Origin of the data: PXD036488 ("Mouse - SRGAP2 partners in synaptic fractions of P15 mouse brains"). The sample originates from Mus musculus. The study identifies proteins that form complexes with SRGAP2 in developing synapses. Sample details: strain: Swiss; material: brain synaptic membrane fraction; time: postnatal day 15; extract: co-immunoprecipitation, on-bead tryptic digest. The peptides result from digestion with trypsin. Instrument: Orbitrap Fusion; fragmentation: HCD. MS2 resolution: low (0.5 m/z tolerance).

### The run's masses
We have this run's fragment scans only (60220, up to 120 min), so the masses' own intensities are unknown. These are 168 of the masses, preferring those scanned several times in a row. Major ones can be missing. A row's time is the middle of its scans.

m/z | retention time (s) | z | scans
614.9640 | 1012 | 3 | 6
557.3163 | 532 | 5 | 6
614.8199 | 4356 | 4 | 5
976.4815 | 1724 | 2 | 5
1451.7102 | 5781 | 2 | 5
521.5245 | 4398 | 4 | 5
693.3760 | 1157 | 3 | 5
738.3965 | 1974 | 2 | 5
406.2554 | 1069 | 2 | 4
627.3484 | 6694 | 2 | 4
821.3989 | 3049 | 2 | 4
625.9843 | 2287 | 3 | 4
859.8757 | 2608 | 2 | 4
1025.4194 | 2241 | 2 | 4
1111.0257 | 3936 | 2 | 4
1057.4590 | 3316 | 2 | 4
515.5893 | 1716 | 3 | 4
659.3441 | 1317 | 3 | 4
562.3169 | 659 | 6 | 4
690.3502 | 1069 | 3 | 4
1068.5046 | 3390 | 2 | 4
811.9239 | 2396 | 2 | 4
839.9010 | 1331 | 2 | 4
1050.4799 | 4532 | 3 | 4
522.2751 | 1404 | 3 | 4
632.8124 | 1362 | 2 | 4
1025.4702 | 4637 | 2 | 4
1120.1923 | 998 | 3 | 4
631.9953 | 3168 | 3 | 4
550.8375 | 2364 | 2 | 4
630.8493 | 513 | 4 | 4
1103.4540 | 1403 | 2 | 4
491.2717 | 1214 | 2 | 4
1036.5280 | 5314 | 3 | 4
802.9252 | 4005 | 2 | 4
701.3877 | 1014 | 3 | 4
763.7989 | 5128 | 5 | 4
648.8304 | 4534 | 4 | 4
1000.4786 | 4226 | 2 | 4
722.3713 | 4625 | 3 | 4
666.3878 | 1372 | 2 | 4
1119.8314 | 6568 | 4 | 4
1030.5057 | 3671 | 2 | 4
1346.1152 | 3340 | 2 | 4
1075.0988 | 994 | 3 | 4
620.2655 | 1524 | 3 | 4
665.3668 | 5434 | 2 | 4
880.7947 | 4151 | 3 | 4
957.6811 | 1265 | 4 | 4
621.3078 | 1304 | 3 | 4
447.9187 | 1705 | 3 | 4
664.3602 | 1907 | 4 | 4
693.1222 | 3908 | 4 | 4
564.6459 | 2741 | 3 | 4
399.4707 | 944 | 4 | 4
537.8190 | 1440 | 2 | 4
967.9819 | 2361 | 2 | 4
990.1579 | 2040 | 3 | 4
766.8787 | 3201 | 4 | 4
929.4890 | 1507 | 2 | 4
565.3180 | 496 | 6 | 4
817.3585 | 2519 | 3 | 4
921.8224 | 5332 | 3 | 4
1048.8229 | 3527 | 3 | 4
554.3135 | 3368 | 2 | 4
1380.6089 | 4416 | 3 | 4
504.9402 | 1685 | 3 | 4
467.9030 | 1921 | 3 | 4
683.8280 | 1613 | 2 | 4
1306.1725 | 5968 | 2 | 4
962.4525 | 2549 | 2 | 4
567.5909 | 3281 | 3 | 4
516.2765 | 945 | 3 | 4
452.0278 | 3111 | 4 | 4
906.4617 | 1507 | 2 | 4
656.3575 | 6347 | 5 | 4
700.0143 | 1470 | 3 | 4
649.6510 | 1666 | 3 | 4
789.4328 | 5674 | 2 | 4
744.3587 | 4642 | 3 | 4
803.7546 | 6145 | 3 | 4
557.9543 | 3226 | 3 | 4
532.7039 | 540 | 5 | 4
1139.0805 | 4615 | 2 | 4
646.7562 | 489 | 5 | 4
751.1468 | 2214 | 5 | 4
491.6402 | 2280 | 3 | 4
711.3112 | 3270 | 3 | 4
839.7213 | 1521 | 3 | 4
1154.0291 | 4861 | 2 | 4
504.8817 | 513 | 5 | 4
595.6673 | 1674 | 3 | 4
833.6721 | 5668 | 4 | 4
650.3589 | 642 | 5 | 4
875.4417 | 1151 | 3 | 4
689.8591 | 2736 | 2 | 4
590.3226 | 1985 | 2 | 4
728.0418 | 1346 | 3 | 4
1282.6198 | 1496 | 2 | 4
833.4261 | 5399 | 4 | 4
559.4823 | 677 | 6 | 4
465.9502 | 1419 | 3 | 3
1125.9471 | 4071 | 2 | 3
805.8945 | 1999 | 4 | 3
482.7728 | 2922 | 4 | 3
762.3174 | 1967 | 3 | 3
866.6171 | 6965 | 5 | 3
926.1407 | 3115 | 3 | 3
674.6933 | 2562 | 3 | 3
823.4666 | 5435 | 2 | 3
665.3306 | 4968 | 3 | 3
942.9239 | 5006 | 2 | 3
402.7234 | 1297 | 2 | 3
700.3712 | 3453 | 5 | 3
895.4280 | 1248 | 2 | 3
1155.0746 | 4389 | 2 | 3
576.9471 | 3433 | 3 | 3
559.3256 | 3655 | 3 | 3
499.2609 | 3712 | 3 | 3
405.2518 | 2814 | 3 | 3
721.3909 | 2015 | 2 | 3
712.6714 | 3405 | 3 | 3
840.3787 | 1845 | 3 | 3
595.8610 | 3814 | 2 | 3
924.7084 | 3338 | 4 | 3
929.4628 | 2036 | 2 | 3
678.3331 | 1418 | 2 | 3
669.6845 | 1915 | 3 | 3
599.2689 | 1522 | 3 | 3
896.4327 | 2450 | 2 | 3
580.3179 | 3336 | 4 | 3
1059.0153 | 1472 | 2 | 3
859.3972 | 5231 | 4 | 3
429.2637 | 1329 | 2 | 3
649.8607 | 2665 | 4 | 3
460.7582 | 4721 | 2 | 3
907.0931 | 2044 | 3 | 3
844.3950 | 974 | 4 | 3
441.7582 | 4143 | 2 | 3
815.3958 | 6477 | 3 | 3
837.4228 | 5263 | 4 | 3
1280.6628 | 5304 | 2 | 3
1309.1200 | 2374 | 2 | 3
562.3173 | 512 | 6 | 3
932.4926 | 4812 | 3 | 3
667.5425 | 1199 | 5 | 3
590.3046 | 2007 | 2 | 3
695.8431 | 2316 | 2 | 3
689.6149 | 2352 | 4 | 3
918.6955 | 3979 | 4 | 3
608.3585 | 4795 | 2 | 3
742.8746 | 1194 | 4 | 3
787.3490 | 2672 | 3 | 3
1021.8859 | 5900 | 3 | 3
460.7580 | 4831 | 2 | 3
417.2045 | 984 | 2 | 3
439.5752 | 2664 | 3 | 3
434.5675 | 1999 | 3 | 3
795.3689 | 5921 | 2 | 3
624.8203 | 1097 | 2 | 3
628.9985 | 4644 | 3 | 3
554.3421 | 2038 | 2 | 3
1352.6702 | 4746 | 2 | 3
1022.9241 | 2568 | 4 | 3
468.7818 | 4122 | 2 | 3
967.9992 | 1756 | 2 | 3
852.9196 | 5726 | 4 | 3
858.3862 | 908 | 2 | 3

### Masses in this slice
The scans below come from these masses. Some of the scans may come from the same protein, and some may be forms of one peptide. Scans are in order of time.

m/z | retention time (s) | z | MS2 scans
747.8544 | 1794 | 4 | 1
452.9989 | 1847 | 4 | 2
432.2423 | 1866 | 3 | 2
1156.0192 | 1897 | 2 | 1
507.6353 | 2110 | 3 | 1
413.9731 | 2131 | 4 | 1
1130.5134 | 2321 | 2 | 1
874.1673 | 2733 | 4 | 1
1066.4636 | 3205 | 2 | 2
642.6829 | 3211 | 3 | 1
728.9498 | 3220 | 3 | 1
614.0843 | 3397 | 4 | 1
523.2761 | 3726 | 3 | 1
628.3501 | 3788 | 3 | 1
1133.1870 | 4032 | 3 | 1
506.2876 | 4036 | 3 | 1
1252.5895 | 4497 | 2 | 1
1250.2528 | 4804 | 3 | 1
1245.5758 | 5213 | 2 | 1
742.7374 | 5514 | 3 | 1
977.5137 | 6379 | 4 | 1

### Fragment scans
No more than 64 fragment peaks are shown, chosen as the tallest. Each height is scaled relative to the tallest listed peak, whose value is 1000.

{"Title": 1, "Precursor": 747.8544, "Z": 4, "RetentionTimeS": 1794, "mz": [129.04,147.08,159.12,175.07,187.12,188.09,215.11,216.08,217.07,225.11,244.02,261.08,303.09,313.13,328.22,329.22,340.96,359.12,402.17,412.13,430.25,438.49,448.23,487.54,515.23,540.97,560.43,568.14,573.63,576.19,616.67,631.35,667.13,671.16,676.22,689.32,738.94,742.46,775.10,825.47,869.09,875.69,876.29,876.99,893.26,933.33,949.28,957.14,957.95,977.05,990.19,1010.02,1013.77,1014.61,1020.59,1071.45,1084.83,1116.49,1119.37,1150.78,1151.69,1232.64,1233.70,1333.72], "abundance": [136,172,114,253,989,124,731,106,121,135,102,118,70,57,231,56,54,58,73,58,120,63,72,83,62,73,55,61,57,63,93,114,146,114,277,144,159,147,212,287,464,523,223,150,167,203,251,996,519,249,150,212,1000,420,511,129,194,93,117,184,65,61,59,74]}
Ranked matches: {"SSSSVQLMESSESTNTTIEDEDTKVRK": "99%"}
Protein: a variant or close relative of Calcium/calmodulin-dependent protein kinase type II subunit alpha (Camk2a, P11798)
Identified fragments:
129.04,y1-H2O
147.08,y1
175.07,b2
244.02,b3-H2O
303.09,y2
402.17,y3
430.25,b5-H2O
438.49,y7^2
448.23,b5
560.43,y9^2
576.19,b6
631.35,y5
689.32,b7
775.10,y13^2
825.47,y14^2
869.09,y15^2
875.69,y7
949.28,b9
977.05,y17^2
1020.59,y18^2
1084.83,y19^2
1119.37,y9
1150.78,y20^2
1232.64,y10
1233.70,y10+i
1333.72,y11

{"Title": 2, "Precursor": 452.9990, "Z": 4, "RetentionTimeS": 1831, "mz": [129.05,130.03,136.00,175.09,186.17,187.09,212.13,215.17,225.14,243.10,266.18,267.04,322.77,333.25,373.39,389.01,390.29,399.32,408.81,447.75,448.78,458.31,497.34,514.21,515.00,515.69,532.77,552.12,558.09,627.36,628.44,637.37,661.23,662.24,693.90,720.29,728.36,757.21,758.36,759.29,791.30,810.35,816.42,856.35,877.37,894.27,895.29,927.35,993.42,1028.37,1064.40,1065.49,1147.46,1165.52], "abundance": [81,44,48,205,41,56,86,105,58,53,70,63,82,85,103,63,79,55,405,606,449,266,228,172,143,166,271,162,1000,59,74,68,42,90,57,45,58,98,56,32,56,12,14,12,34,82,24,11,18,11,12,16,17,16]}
Ranked matches: {"HERIENDVATILSRR": "99%"}
Protein: Actin-binding protein WASF1 (Wasf1, Q8R5H6)
Identified fragments:
175.09,y1
212.13,b3^2
266.18,y4^2
322.77,y5^2
333.25,b5^2
373.39,y6^2
390.29,b6^2
408.81,y7^2
447.75,b7^2
458.31,y8^2
497.34,b8^2
514.21,y4-NH3
515.69,y9^2
532.77,b9^2
552.12,y14-H2O^3
558.09,y14^3
627.36,y5-NH3
628.44,y11-H2O^2
693.90,y12^2
728.36,y6-NH3
816.42,y7
877.37,b7-NH3
894.27,b7
895.29,b7+i
993.42,b8
1165.52,b10

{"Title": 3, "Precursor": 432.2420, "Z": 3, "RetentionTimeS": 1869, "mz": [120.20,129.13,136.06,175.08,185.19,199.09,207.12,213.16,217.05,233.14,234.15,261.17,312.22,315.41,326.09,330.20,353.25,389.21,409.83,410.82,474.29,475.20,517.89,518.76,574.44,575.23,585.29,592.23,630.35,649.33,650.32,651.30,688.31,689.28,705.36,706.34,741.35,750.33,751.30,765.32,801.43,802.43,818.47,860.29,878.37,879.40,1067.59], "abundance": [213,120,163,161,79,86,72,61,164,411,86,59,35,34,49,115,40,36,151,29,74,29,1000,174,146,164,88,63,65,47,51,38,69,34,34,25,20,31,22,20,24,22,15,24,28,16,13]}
Ranked matches: {"FISEIISSSRR": "99%"}
Protein: Protein spire homolog 1 (Spire1, Q52KF3)
Identified fragments:
120.20,immonium F
175.08,y1
233.14,a2
261.17,b2
330.20,b3-H2O
353.25,y6^2
409.83,y7^2
517.89,y9^2
574.44,y10^2
575.23,y5-NH3
592.23,y5
688.31,y6-NH3
689.28,y6-NH3+i
705.36,y6
801.43,y7-NH3
818.47,y7

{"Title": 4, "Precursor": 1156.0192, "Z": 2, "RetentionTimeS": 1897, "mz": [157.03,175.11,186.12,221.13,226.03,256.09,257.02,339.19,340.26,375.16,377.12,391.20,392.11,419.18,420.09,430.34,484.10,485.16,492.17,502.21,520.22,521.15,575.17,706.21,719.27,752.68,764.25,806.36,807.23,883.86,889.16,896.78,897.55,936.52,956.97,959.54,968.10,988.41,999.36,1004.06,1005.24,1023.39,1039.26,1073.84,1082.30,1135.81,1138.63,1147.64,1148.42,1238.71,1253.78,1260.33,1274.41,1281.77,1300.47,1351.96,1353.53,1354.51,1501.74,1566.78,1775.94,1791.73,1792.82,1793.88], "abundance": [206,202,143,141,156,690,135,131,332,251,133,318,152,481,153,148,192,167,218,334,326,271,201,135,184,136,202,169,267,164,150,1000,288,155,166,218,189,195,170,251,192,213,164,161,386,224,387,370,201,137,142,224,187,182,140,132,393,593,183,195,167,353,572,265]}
Ranked matches: {"SPAYTPQNVDSESESGSSIAER": "99%"}
Protein: Mediator of RNA polymerase II transcription subunit 1 (Med1, Q925J9)
Identified fragments:
157.03,a2 or y1-H2O
175.11,y1
256.09,b3
375.16,y3
391.20,a4
419.18,b4
420.09,b4+i
492.17,a5
502.21,b5-H2O
520.22,b5
575.17,y5
719.27,y7
806.36,y8
896.78,y17^2
1353.53,y13
1566.78,y15
1791.73,y17

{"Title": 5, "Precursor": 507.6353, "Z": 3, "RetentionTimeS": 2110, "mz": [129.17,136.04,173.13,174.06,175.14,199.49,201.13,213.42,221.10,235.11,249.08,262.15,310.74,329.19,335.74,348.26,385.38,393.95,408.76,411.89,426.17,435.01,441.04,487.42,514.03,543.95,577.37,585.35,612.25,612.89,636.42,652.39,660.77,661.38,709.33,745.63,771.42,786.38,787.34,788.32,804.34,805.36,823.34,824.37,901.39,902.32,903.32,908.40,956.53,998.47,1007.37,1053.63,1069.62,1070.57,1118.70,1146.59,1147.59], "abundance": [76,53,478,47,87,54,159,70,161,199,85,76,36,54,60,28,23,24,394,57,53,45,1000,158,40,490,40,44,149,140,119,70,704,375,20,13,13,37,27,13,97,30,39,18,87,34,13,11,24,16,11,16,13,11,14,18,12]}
Ranked matches: {"SIPHITSDRLLIR": "99%"}
Protein: Dihydropyrimidinase-related protein 1 (Crmp1, P97427)
Identified fragments:
173.13,a2
175.14,y1
201.13,b2
335.74,y5^2
408.76,y10^3
426.17,b8^2
441.04,y11^3
487.42,y8^2
543.95,y9^2
612.25,y10^2
660.77,y11^2
956.53,y8-NH3

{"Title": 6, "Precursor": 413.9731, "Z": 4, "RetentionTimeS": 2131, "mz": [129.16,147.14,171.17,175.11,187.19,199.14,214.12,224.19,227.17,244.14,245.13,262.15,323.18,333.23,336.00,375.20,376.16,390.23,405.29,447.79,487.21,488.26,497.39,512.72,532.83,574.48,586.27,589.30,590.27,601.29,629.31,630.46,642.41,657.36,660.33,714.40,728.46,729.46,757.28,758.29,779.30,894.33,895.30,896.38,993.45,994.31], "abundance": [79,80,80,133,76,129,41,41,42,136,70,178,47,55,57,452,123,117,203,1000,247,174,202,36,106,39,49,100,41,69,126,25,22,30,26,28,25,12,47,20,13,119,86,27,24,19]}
Against scan 2, the neutral mass is about 156.10 Da lighter. Recurring here: that scan's b5^2, b6^2, b7, b7^2, b8, b8^2, b9^2 and y1. Moved by the same mass: scan 2's y7 to 660.33 (y6 here).
Ranked matches: {"HERIENDVATILSR": "99%"}
Protein: Actin-binding protein WASF1 (Wasf1, Q8R5H6)
Identified fragments:
175.11,y1
244.14,y2-H2O
262.15,y2
333.23,b5^2
375.20,y3
376.16,y3+i
390.23,b6^2
447.79,b7^2
497.39,b8^2
532.83,b9^2
589.30,y5
590.27,y5+i
642.41,y6-H2O
660.33,y6
779.30,b6
894.33,b7
895.30,b7+i
993.45,b8
994.31,b8+i

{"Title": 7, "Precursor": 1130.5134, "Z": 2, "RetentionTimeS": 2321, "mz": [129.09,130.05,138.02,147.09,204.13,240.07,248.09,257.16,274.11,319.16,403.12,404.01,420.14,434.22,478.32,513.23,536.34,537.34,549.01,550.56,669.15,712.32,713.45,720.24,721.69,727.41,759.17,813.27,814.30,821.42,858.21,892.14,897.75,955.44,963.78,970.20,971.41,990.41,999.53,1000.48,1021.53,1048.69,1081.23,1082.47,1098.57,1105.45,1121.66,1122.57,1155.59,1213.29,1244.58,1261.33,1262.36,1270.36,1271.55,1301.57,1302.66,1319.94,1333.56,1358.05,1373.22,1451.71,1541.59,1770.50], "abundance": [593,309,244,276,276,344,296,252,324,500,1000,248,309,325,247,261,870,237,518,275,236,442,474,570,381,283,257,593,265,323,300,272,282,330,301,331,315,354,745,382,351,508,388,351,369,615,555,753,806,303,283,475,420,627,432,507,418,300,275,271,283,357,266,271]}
Ranked matches: {"KQYANDNGVDGVWTYDDATK": "99%"}
Protein: Immunoglobulin G-binding protein G (spg, P06654, Streptococcus sp.), a common contaminant
Identified fragments:
129.09,y1-H2O
147.09,y1
240.07,b2-NH3
248.09,y2
257.16,b2
319.16,y3
403.12,b3-NH3
404.01,b3-NH3+i
420.14,b3
434.22,y4
549.01,y5
712.32,y6
720.24,b6
813.27,y7
814.30,y7+i
990.41,b9
999.53,y8
1000.48,y8+i
1098.57,y9
1105.45,b10
1121.66,prec-H2O^2
1155.59,y10
1244.58,b12-NH3
1270.36,y11
1271.55,y11+i

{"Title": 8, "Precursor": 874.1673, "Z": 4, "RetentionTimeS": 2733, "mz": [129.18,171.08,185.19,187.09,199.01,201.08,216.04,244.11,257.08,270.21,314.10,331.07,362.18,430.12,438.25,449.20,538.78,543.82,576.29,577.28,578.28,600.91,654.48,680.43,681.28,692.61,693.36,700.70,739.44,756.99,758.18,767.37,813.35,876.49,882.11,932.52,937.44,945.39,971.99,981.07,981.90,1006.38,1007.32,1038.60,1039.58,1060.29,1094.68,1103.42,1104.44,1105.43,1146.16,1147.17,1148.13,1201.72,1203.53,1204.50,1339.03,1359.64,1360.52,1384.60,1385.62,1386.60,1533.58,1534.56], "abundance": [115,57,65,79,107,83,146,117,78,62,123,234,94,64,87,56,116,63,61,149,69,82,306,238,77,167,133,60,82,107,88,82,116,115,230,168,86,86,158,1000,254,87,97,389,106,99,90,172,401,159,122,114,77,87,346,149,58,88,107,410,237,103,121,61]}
Ranked matches: {"LSSVSSHDSGFVSQDPTYSKPPSPMPSDITSQK": "99%"}
Protein: Protein MTSS 2 (Mtss2, Q6P9S0)
Identified fragments:
201.08,b2
257.08,y2-H2O
270.21,b3-H2O
362.18,y3
438.25,y8^2
576.29,y5
654.48,y18^3
692.61,y19^3 or y13^2
756.99,y14^2
767.37,b15^2
813.35,b8
882.11,y16^2
932.52,y17^2
971.99,y18-H2O^2
981.07,y18^2
1006.38,y9
1038.60,y19^2
1103.42,y10
1104.44,b11
1105.43,b11+i
1146.16,y21^2
1203.53,b12
1204.50,b12+i
1384.60,y13
1385.62,y13+i
1533.58,b15
1534.56,b15+i

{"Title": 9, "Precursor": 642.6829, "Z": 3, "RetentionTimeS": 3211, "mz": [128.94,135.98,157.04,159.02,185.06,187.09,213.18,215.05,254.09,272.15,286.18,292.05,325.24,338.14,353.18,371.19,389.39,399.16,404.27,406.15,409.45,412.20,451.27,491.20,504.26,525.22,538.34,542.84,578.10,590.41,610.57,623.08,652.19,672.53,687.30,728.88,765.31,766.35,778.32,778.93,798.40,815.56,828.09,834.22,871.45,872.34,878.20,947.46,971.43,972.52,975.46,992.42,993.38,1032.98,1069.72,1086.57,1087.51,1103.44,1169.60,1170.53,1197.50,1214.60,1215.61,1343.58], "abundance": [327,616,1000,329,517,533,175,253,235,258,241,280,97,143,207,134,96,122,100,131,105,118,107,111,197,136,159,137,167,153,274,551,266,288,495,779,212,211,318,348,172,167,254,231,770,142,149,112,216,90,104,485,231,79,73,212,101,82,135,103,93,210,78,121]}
Ranked matches: {"ALSVVLEQDGVQPWKEK": "99%"}
Protein: HBS1-like protein (Hbs1l, Q69ZS7)
Identified fragments:
128.94,y1-H2O
157.04,a2
159.02,immonium W
185.06,b2
254.09,b3-H2O
272.15,b3
353.18,b4-H2O
371.19,b4
404.27,y3
590.41,y4
672.53,y11^2
687.30,y5
728.88,y12^2
778.32,y13^2
798.40,y6-NH3
815.56,y6
828.09,y14^2
871.45,y15^2
971.43,y8
972.52,y8+i
1086.57,y9
1087.51,y9+i
1214.60,y10
1215.61,y10+i
1343.58,y11

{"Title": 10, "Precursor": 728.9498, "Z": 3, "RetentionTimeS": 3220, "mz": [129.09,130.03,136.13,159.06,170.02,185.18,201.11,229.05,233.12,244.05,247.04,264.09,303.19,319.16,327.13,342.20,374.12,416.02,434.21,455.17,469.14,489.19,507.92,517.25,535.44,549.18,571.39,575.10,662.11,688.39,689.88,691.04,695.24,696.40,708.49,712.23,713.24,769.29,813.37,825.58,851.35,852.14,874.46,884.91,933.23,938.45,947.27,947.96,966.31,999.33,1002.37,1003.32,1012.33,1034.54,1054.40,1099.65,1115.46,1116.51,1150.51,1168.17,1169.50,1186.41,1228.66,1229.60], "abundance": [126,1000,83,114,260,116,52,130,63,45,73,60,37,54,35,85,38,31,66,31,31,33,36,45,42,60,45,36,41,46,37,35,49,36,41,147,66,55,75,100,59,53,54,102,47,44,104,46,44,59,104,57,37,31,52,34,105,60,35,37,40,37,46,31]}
Ranked matches: {"EEEDGEEESEEDAGSM[Oxidation]LGAR": "90%"}
Protein: Serine/threonine/tyrosine-interacting-like protein 2 (Styxl2, Q148W8)
Identified fragments:
130.03,b2^2
229.05,y2-NH3
303.19,y3
813.37,y15^2
947.27,b8

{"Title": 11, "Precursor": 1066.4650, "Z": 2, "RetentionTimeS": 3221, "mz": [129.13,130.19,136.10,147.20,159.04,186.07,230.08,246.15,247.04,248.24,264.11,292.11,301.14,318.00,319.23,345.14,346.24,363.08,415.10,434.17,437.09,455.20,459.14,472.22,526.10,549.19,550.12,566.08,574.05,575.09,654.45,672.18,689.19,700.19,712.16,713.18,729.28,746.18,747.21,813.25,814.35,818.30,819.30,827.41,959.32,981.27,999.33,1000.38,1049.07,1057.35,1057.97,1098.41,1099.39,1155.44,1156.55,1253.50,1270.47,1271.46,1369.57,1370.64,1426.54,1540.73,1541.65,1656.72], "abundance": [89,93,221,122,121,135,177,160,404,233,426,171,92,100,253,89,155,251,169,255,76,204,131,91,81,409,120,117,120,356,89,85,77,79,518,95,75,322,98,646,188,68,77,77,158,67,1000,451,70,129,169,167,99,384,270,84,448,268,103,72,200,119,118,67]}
Compared with scan 7, the neutral mass is about 128.10 Da lighter. Recurring here: that scan's y4, y5, y6, y7, y8, y9, y10 and y11. Shifted by that mass: scan 7's b3 to 292.11 (b2 here).
Ranked matches: {"QYANDNGVDGVWTYDDATK": "99%"}
Protein: Immunoglobulin G-binding protein G (spg, P06654, Streptococcus sp.), a common contaminant
Identified fragments:
136.10,immonium Y
147.20,y1
159.04,immonium W
230.08,y2-H2O
264.11,a2
292.11,b2
301.14,y3-H2O
319.23,y3
345.14,b3-H2O
363.08,b3
434.17,y4
459.14,b4-H2O
549.19,y5
550.12,y5+i
574.05,b5-H2O
575.09,b5-NH3
689.19,b6-NH3
712.16,y6
713.18,y6+i
746.18,b7-NH3
747.21,b7-NH3+i
813.25,y7
814.35,y7+i
819.30,y15-H2O^2
959.32,b9-H2O
981.27,y8-H2O
999.33,y8
1000.38,y8+i
1057.35,prec-H2O^2
1098.41,y9
1099.39,y9+i
1155.44,y10
1156.55,y10+i
1253.50,y11-NH3
1270.47,y11
1271.46,y11+i
1369.57,y12
1370.64,y12+i
1426.54,y13
1540.73,y14
1541.65,y14+i

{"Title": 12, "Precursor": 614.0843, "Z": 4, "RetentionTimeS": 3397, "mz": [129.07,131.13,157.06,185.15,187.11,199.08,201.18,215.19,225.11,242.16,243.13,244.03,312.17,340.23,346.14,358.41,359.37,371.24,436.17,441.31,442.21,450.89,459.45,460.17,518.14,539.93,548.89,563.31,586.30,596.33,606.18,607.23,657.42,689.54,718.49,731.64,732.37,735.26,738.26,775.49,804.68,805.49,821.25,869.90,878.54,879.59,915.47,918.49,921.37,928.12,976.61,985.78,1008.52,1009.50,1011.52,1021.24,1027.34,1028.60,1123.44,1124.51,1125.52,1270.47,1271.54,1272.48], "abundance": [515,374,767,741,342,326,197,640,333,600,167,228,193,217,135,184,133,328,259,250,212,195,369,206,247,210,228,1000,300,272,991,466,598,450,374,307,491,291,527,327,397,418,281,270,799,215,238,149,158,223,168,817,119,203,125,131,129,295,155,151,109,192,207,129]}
Ranked matches: {"LQEIDVFNNQLKELREIHSK": "90%"}
Protein: Intersectin-1 (Itsn1, Q9Z0R4)
Identified fragments:
129.07,y1-H2O
242.16,b2
371.24,y3 or b3
586.30,y14^3
596.33,y5-NH3
738.26,y18^3
878.54,y14^2
921.37,b15^2
928.12,y15^2
976.61,b16-H2O^2 or y16-H2O^2
985.78,y16^2 or b16^2
1011.52,y8

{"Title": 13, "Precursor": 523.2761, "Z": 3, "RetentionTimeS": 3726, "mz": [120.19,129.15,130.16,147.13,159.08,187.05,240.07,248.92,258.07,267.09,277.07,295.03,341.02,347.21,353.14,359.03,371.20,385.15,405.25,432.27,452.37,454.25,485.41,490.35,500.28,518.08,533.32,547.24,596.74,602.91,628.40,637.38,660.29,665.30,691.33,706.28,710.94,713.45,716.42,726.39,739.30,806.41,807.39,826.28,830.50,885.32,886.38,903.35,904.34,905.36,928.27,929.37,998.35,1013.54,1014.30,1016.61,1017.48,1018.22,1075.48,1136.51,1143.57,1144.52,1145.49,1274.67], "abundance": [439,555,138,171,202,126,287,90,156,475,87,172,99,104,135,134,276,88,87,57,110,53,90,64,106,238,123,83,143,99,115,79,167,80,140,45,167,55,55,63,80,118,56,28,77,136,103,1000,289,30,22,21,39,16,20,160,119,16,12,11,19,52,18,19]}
Ranked matches: {"FFEKLPDGTWSLK": "99%"}
Protein: Dual specificity tyrosine-phosphorylation-regulated kinase 1A (Dyrk1a, Q61214)
Identified fragments:
120.19,immonium F
129.15,y1-H2O
147.13,y1
159.08,immonium W
267.09,a2
277.07,b2-H2O or b4^2
295.03,b2
347.21,y3
452.37,y8^2
518.08,b9^2
533.32,y4
628.40,y11-H2O^2
665.30,b5
691.33,y6
710.94,y12^2
806.41,y7
807.39,y7+i
903.35,y8
904.34,y8+i
1016.61,y9
1017.48,y9+i
1144.52,y10
1145.49,y10+i

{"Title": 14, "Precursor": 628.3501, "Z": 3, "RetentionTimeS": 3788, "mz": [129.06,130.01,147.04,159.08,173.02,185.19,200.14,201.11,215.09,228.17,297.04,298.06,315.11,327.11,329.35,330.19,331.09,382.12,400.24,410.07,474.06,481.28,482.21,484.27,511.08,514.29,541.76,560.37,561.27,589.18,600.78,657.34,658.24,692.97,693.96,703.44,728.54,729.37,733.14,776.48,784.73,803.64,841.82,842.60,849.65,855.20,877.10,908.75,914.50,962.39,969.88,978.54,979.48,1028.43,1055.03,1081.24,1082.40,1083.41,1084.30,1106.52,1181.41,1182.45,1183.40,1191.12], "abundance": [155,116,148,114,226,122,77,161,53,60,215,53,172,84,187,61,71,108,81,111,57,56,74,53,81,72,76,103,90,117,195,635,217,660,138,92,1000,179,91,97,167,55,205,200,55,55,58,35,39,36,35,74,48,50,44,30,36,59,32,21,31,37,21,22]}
Ranked matches: {"EANLAAIIERLQEKER": "99%"}
Protein: Stathmin-2 (Stmn2, P55821)
Identified fragments:
173.02,a2
201.11,b2
297.04,b3-H2O
315.11,b3
400.24,a4
410.07,b4-H2O
481.28,b5-H2O
482.21,b5-NH3
600.78,y9^2
657.34,y10^2
692.97,y11^2
728.54,y12^2
841.82,y14^2
855.20,b15^2

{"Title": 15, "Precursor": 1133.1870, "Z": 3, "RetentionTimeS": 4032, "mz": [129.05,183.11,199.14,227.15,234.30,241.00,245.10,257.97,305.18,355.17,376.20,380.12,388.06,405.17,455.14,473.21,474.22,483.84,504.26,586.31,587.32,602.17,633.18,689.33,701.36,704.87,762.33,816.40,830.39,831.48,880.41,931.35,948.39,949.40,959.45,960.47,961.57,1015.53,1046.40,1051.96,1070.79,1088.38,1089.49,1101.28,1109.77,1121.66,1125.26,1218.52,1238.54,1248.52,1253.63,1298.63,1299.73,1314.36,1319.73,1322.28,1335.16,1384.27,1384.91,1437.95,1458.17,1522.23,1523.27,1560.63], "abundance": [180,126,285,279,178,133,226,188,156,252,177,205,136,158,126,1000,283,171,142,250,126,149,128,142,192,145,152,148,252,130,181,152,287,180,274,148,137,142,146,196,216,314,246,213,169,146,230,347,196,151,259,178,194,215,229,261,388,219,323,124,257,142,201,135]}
Ranked matches: {"LLQEFVYEREGNTEEDDLEEEEDLPAASK": "99%"}
Protein: Metabotropic glutamate receptor 1 (Grm1, P97772)
Identified fragments:
129.05,y1-H2O
199.14,a2
227.15,b2
305.18,y3
355.17,b3
376.20,y4
473.21,y5
474.22,y5+i
586.31,y6
587.32,y6+i
701.36,y7
830.39,y8
831.48,y8+i
959.45,y9
1046.40,y19^2
1088.38,y10
1089.49,y10+i
1384.27,y24^2
1522.23,y26^2
1560.63,y14

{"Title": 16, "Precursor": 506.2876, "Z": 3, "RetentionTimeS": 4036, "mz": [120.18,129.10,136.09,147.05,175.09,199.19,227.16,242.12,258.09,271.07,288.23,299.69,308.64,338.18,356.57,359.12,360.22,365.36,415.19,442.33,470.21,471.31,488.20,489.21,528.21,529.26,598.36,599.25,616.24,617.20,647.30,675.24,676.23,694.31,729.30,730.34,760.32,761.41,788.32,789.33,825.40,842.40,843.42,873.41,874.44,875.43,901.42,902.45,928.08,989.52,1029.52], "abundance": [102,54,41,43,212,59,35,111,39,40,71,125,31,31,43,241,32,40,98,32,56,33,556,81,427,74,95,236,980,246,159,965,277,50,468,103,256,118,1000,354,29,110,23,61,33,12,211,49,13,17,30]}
Ranked matches: {"REELFLLQEALR": "99%"}
Protein: Kinesin-like protein KIF21B (Kif21b, Q9QXL1)
Identified fragments:
120.18,immonium F
129.10,a1
175.09,y1
258.09,a2
271.07,y2-NH3
288.23,y2
308.64,y5^2
338.18,b5^2
359.12,y3
360.22,y3+i
365.36,y6^2
415.19,b3
442.33,b7-H2O^2
470.21,y4-H2O
488.20,y4
489.21,y4+i
528.21,b4
529.26,b4+i
599.25,y5-NH3
616.24,y5
617.20,y5+i
647.30,a5
675.24,b5
676.23,b5+i
729.30,y6
730.34,y6+i
760.32,a6
788.32,b6
789.33,b6+i
825.40,y7-NH3
842.40,y7
843.42,y7+i
901.42,b7
902.45,b7+i
989.52,y8
1029.52,b8

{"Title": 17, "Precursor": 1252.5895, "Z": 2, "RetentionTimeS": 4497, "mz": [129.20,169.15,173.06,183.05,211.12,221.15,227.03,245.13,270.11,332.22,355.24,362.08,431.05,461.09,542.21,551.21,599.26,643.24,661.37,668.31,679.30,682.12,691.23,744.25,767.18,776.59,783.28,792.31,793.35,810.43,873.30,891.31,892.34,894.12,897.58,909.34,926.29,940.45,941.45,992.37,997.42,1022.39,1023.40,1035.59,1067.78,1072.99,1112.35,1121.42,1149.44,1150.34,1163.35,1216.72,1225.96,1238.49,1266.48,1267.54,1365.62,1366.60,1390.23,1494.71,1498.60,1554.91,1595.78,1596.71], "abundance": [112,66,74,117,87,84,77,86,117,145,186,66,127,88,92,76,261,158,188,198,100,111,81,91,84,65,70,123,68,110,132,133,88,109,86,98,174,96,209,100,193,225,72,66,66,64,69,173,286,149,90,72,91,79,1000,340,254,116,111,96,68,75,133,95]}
Ranked matches: {"TFTVTEMVTEVPGDAPTEPEKPE": "99%"}
Protein: Immunoglobulin G-binding protein G (spg, P06654, Streptococcus sp.), a common contaminant
Identified fragments:
221.15,a2
227.03,y2-H2O
245.13,y2
332.22,b3-H2O
355.24,y3-H2O
431.05,b4-H2O
599.26,y5
661.37,b6-H2O
679.30,b6
792.31,b7-H2O
793.35,b7-H2O+i
810.43,b7
891.31,b8-H2O
892.34,b8-H2O+i
909.34,b8 or y8-NH3
926.29,y8
992.37,b9-H2O
997.42,y9
1112.35,y10
1121.42,b10-H2O
1238.49,b11
1266.48,y12
1267.54,y12+i
1365.62,y13
1366.60,y13+i
1494.71,y14
1595.78,y15
1596.71,y15+i

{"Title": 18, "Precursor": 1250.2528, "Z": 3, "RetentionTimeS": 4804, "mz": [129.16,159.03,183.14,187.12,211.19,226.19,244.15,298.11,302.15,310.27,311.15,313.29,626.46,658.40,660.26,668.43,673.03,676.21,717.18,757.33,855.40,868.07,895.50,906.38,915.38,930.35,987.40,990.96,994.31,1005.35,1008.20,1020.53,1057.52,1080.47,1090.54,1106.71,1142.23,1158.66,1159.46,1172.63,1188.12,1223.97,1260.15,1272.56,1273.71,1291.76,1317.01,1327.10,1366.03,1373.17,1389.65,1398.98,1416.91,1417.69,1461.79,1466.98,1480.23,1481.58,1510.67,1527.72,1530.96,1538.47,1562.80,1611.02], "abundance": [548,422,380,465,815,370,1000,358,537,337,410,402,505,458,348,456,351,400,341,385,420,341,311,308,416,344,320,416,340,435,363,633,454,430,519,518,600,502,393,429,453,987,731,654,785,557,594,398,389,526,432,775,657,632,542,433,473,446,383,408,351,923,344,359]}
Ranked matches: {"TLSMENIQSLN[Deamidated]AAYATSGPMYLSDHEGVASTTYPK": "45%", "TLSMEN[Deamidated]IQSLNAAYATSGPMYLSDHEGVASTTYPK": "20%", "TLSMENIQSLNAAYATSGPMYLSDHEGVASTTYPK with an M+1 precursor": "5%", "TLSMENIQ[Deamidated]SLNAAYATSGPMYLSDHEGVASTTYPK": "5%", "another sequence or form": "25%"}
Protein: ERC protein 2 (Erc2, Q6PH08), if the peptide is right
Identified fragments, taking the likeliest candidate:
129.16,y1-H2O
187.12,a2
226.19,y2-H2O
244.15,y2
302.15,b3
676.21,b6
1020.53,y19^2
1106.71,y21^2
1188.12,y22^2
1223.97,y23^2
1317.01,y25^2
1373.17,y26^2
1416.91,y27^2

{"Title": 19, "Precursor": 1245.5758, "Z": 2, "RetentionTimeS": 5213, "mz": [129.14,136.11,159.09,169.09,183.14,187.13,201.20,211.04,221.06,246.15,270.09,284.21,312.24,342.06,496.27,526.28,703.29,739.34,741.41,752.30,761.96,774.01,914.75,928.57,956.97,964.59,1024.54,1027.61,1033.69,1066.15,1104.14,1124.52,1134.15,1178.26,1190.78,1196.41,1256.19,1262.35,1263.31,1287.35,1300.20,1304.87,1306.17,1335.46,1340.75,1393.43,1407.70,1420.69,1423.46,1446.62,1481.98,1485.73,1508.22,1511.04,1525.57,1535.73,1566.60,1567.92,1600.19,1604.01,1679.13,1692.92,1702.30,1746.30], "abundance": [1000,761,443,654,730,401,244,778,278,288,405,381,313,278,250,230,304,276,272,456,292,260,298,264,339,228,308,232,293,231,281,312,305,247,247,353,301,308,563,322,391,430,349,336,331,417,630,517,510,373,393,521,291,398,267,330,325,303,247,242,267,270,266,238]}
Ranked matches: {"QIIETAKQDVDDEYSMQYSAR": "90%"}
Protein: SWI/SNF-related matrix-associated actin-dependent regulator of chromatin subfamily A member 2 (Smarca2, Q6DIC0)
Identified fragments:
136.11,immonium Y
246.15,y2
496.27,y4
1027.61,b9
1485.73,b13

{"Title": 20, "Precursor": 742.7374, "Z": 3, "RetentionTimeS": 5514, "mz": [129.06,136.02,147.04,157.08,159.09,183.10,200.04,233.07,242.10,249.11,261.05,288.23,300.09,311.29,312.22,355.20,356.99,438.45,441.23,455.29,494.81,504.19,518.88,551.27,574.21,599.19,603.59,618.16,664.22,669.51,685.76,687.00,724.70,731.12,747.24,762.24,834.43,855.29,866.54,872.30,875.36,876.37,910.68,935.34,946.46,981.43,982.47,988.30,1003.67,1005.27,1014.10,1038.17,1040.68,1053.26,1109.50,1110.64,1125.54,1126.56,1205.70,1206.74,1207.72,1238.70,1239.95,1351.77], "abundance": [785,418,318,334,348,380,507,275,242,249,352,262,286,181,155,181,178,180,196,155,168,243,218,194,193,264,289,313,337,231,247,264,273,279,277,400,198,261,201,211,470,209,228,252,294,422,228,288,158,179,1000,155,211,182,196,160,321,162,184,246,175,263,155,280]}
Ranked matches: {"AQAEVDRLLEILKEVENEK": "90%"}
Protein: ERC protein 2 (Erc2, Q6PH08)
Identified fragments:
129.06,y1-H2O
136.02,b3^2
147.04,y1
200.04,b2
438.45,y7^2
494.81,y8^2
551.27,y9^2
618.16,y5
747.24,y6
875.36,y7
876.37,y7+i
1014.10,y17^2
1040.68,b18^2
1125.54,b10
1126.56,b10+i
1238.70,b11
1351.77,b12

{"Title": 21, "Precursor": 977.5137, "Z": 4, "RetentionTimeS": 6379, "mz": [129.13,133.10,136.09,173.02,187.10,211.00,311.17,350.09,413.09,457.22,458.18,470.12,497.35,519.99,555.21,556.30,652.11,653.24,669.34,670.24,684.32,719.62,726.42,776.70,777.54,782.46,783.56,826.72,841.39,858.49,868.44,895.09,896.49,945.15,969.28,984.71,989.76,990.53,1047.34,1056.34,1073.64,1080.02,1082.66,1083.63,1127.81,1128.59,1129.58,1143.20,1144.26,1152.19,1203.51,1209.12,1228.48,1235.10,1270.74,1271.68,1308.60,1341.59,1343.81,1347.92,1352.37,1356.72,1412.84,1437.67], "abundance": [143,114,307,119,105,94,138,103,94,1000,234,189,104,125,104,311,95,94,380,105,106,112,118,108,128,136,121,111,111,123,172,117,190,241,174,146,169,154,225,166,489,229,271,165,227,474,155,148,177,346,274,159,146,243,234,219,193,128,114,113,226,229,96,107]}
Ranked matches: {"GGRIINDDQSFYADVYLEDGLIKQIGENLIVPGGVK with an M+1 precursor": "80%", "GGRIINDDQSFYADVYLEDGLIKQ[Deamidated]IGENLIVPGGVK": "15%"}
Either deamidation, or the instrument picked a heavier isotope.
Protein: Dihydropyrimidinase-related protein 1 (Crmp1, P97427)
Identified fragments, taking the likeliest candidate:
136.09,immonium Y
457.22,y5
458.18,y5+i
497.35,b5
556.30,y6
669.34,y7
670.24,y7+i
726.42,b7 or y14^2
776.70,b14^2
782.46,y8
841.39,b8
896.49,y9
969.28,b9
1056.34,b10
1082.66,y11
1083.63,y11+i
1128.59,y21^2
1203.51,b11
1235.10,y23^2
1270.74,y24^2
1352.37,y25^2
1412.84,b25^2
1437.67,b13

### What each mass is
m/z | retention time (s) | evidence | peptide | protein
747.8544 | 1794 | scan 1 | SSSSVQLMESSESTNTTIEDEDTKVRK | a variant or close relative of Camk2a
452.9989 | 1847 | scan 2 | HERIENDVATILSRR | Wasf1
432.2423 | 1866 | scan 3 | FISEIISSSRR | Spire1
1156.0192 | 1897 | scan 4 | SPAYTPQNVDSESESGSSIAER | Med1
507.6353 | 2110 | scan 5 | SIPHITSDRLLIR | Crmp1
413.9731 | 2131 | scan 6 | HERIENDVATILSR | Wasf1
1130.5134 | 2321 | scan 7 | KQYANDNGVDGVWTYDDATK | spg of Streptococcus sp., a contaminant
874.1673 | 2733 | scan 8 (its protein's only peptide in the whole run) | LSSVSSHDSGFVSQDPTYSKPPSPMPSDITSQK | Mtss2 (rests on one peptide)
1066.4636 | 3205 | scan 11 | QYANDNGVDGVWTYDDATK | spg of Streptococcus sp., a contaminant
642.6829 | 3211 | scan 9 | ALSVVLEQDGVQPWKEK | Hbs1l
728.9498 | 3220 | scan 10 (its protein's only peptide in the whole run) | EEEDGEEESEEDAGSM[Oxidation]LGAR | Styxl2 (rests on one peptide)
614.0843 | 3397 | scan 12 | LQEIDVFNNQLKELREIHSK | Itsn1
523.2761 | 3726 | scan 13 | FFEKLPDGTWSLK | Dyrk1a
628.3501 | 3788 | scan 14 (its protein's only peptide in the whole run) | EANLAAIIERLQEKER | Stmn2 (rests on one peptide)
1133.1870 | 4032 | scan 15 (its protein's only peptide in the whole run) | LLQEFVYEREGNTEEDDLEEEEDLPAASK | Grm1 (rests on one peptide)
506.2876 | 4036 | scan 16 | REELFLLQEALR | Kif21b
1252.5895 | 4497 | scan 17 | TFTVTEMVTEVPGDAPTEPEKPE | spg of Streptococcus sp., a contaminant
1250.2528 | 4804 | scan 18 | TLSMENIQSLN[Deamidated]AAYATSGPMYLSDHEGVASTTYPK (only a guess) | Erc2, if the peptide is right
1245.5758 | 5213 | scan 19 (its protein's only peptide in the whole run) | QIIETAKQDVDDEYSMQYSAR | Smarca2 (rests on one peptide)
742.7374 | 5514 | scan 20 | AQAEVDRLLEILKEVENEK | Erc2
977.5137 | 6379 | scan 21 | GGRIINDDQSFYADVYLEDGLIKQIGENLIVPGGVK with an M+1 precursor (uncertain) | Crmp1

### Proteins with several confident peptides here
- Scans 2 and 6: 2 peptides of Actin-binding protein WASF1 (Wasf1, Q8R5H6). These scans cover residues 524-538 of its 559 residues.
- Scans 5 and 21: 2 peptides of Dihydropyrimidinase-related protein 1 (Crmp1, P97427). These scans cover residues 8-56 of its 572 residues.
- Scans 7, 11 and 17: 3 peptides of Immunoglobulin G-binding protein G (spg, P06654, Streptococcus sp.), a common contaminant. These scans cover residues 327-369 of its 448 residues.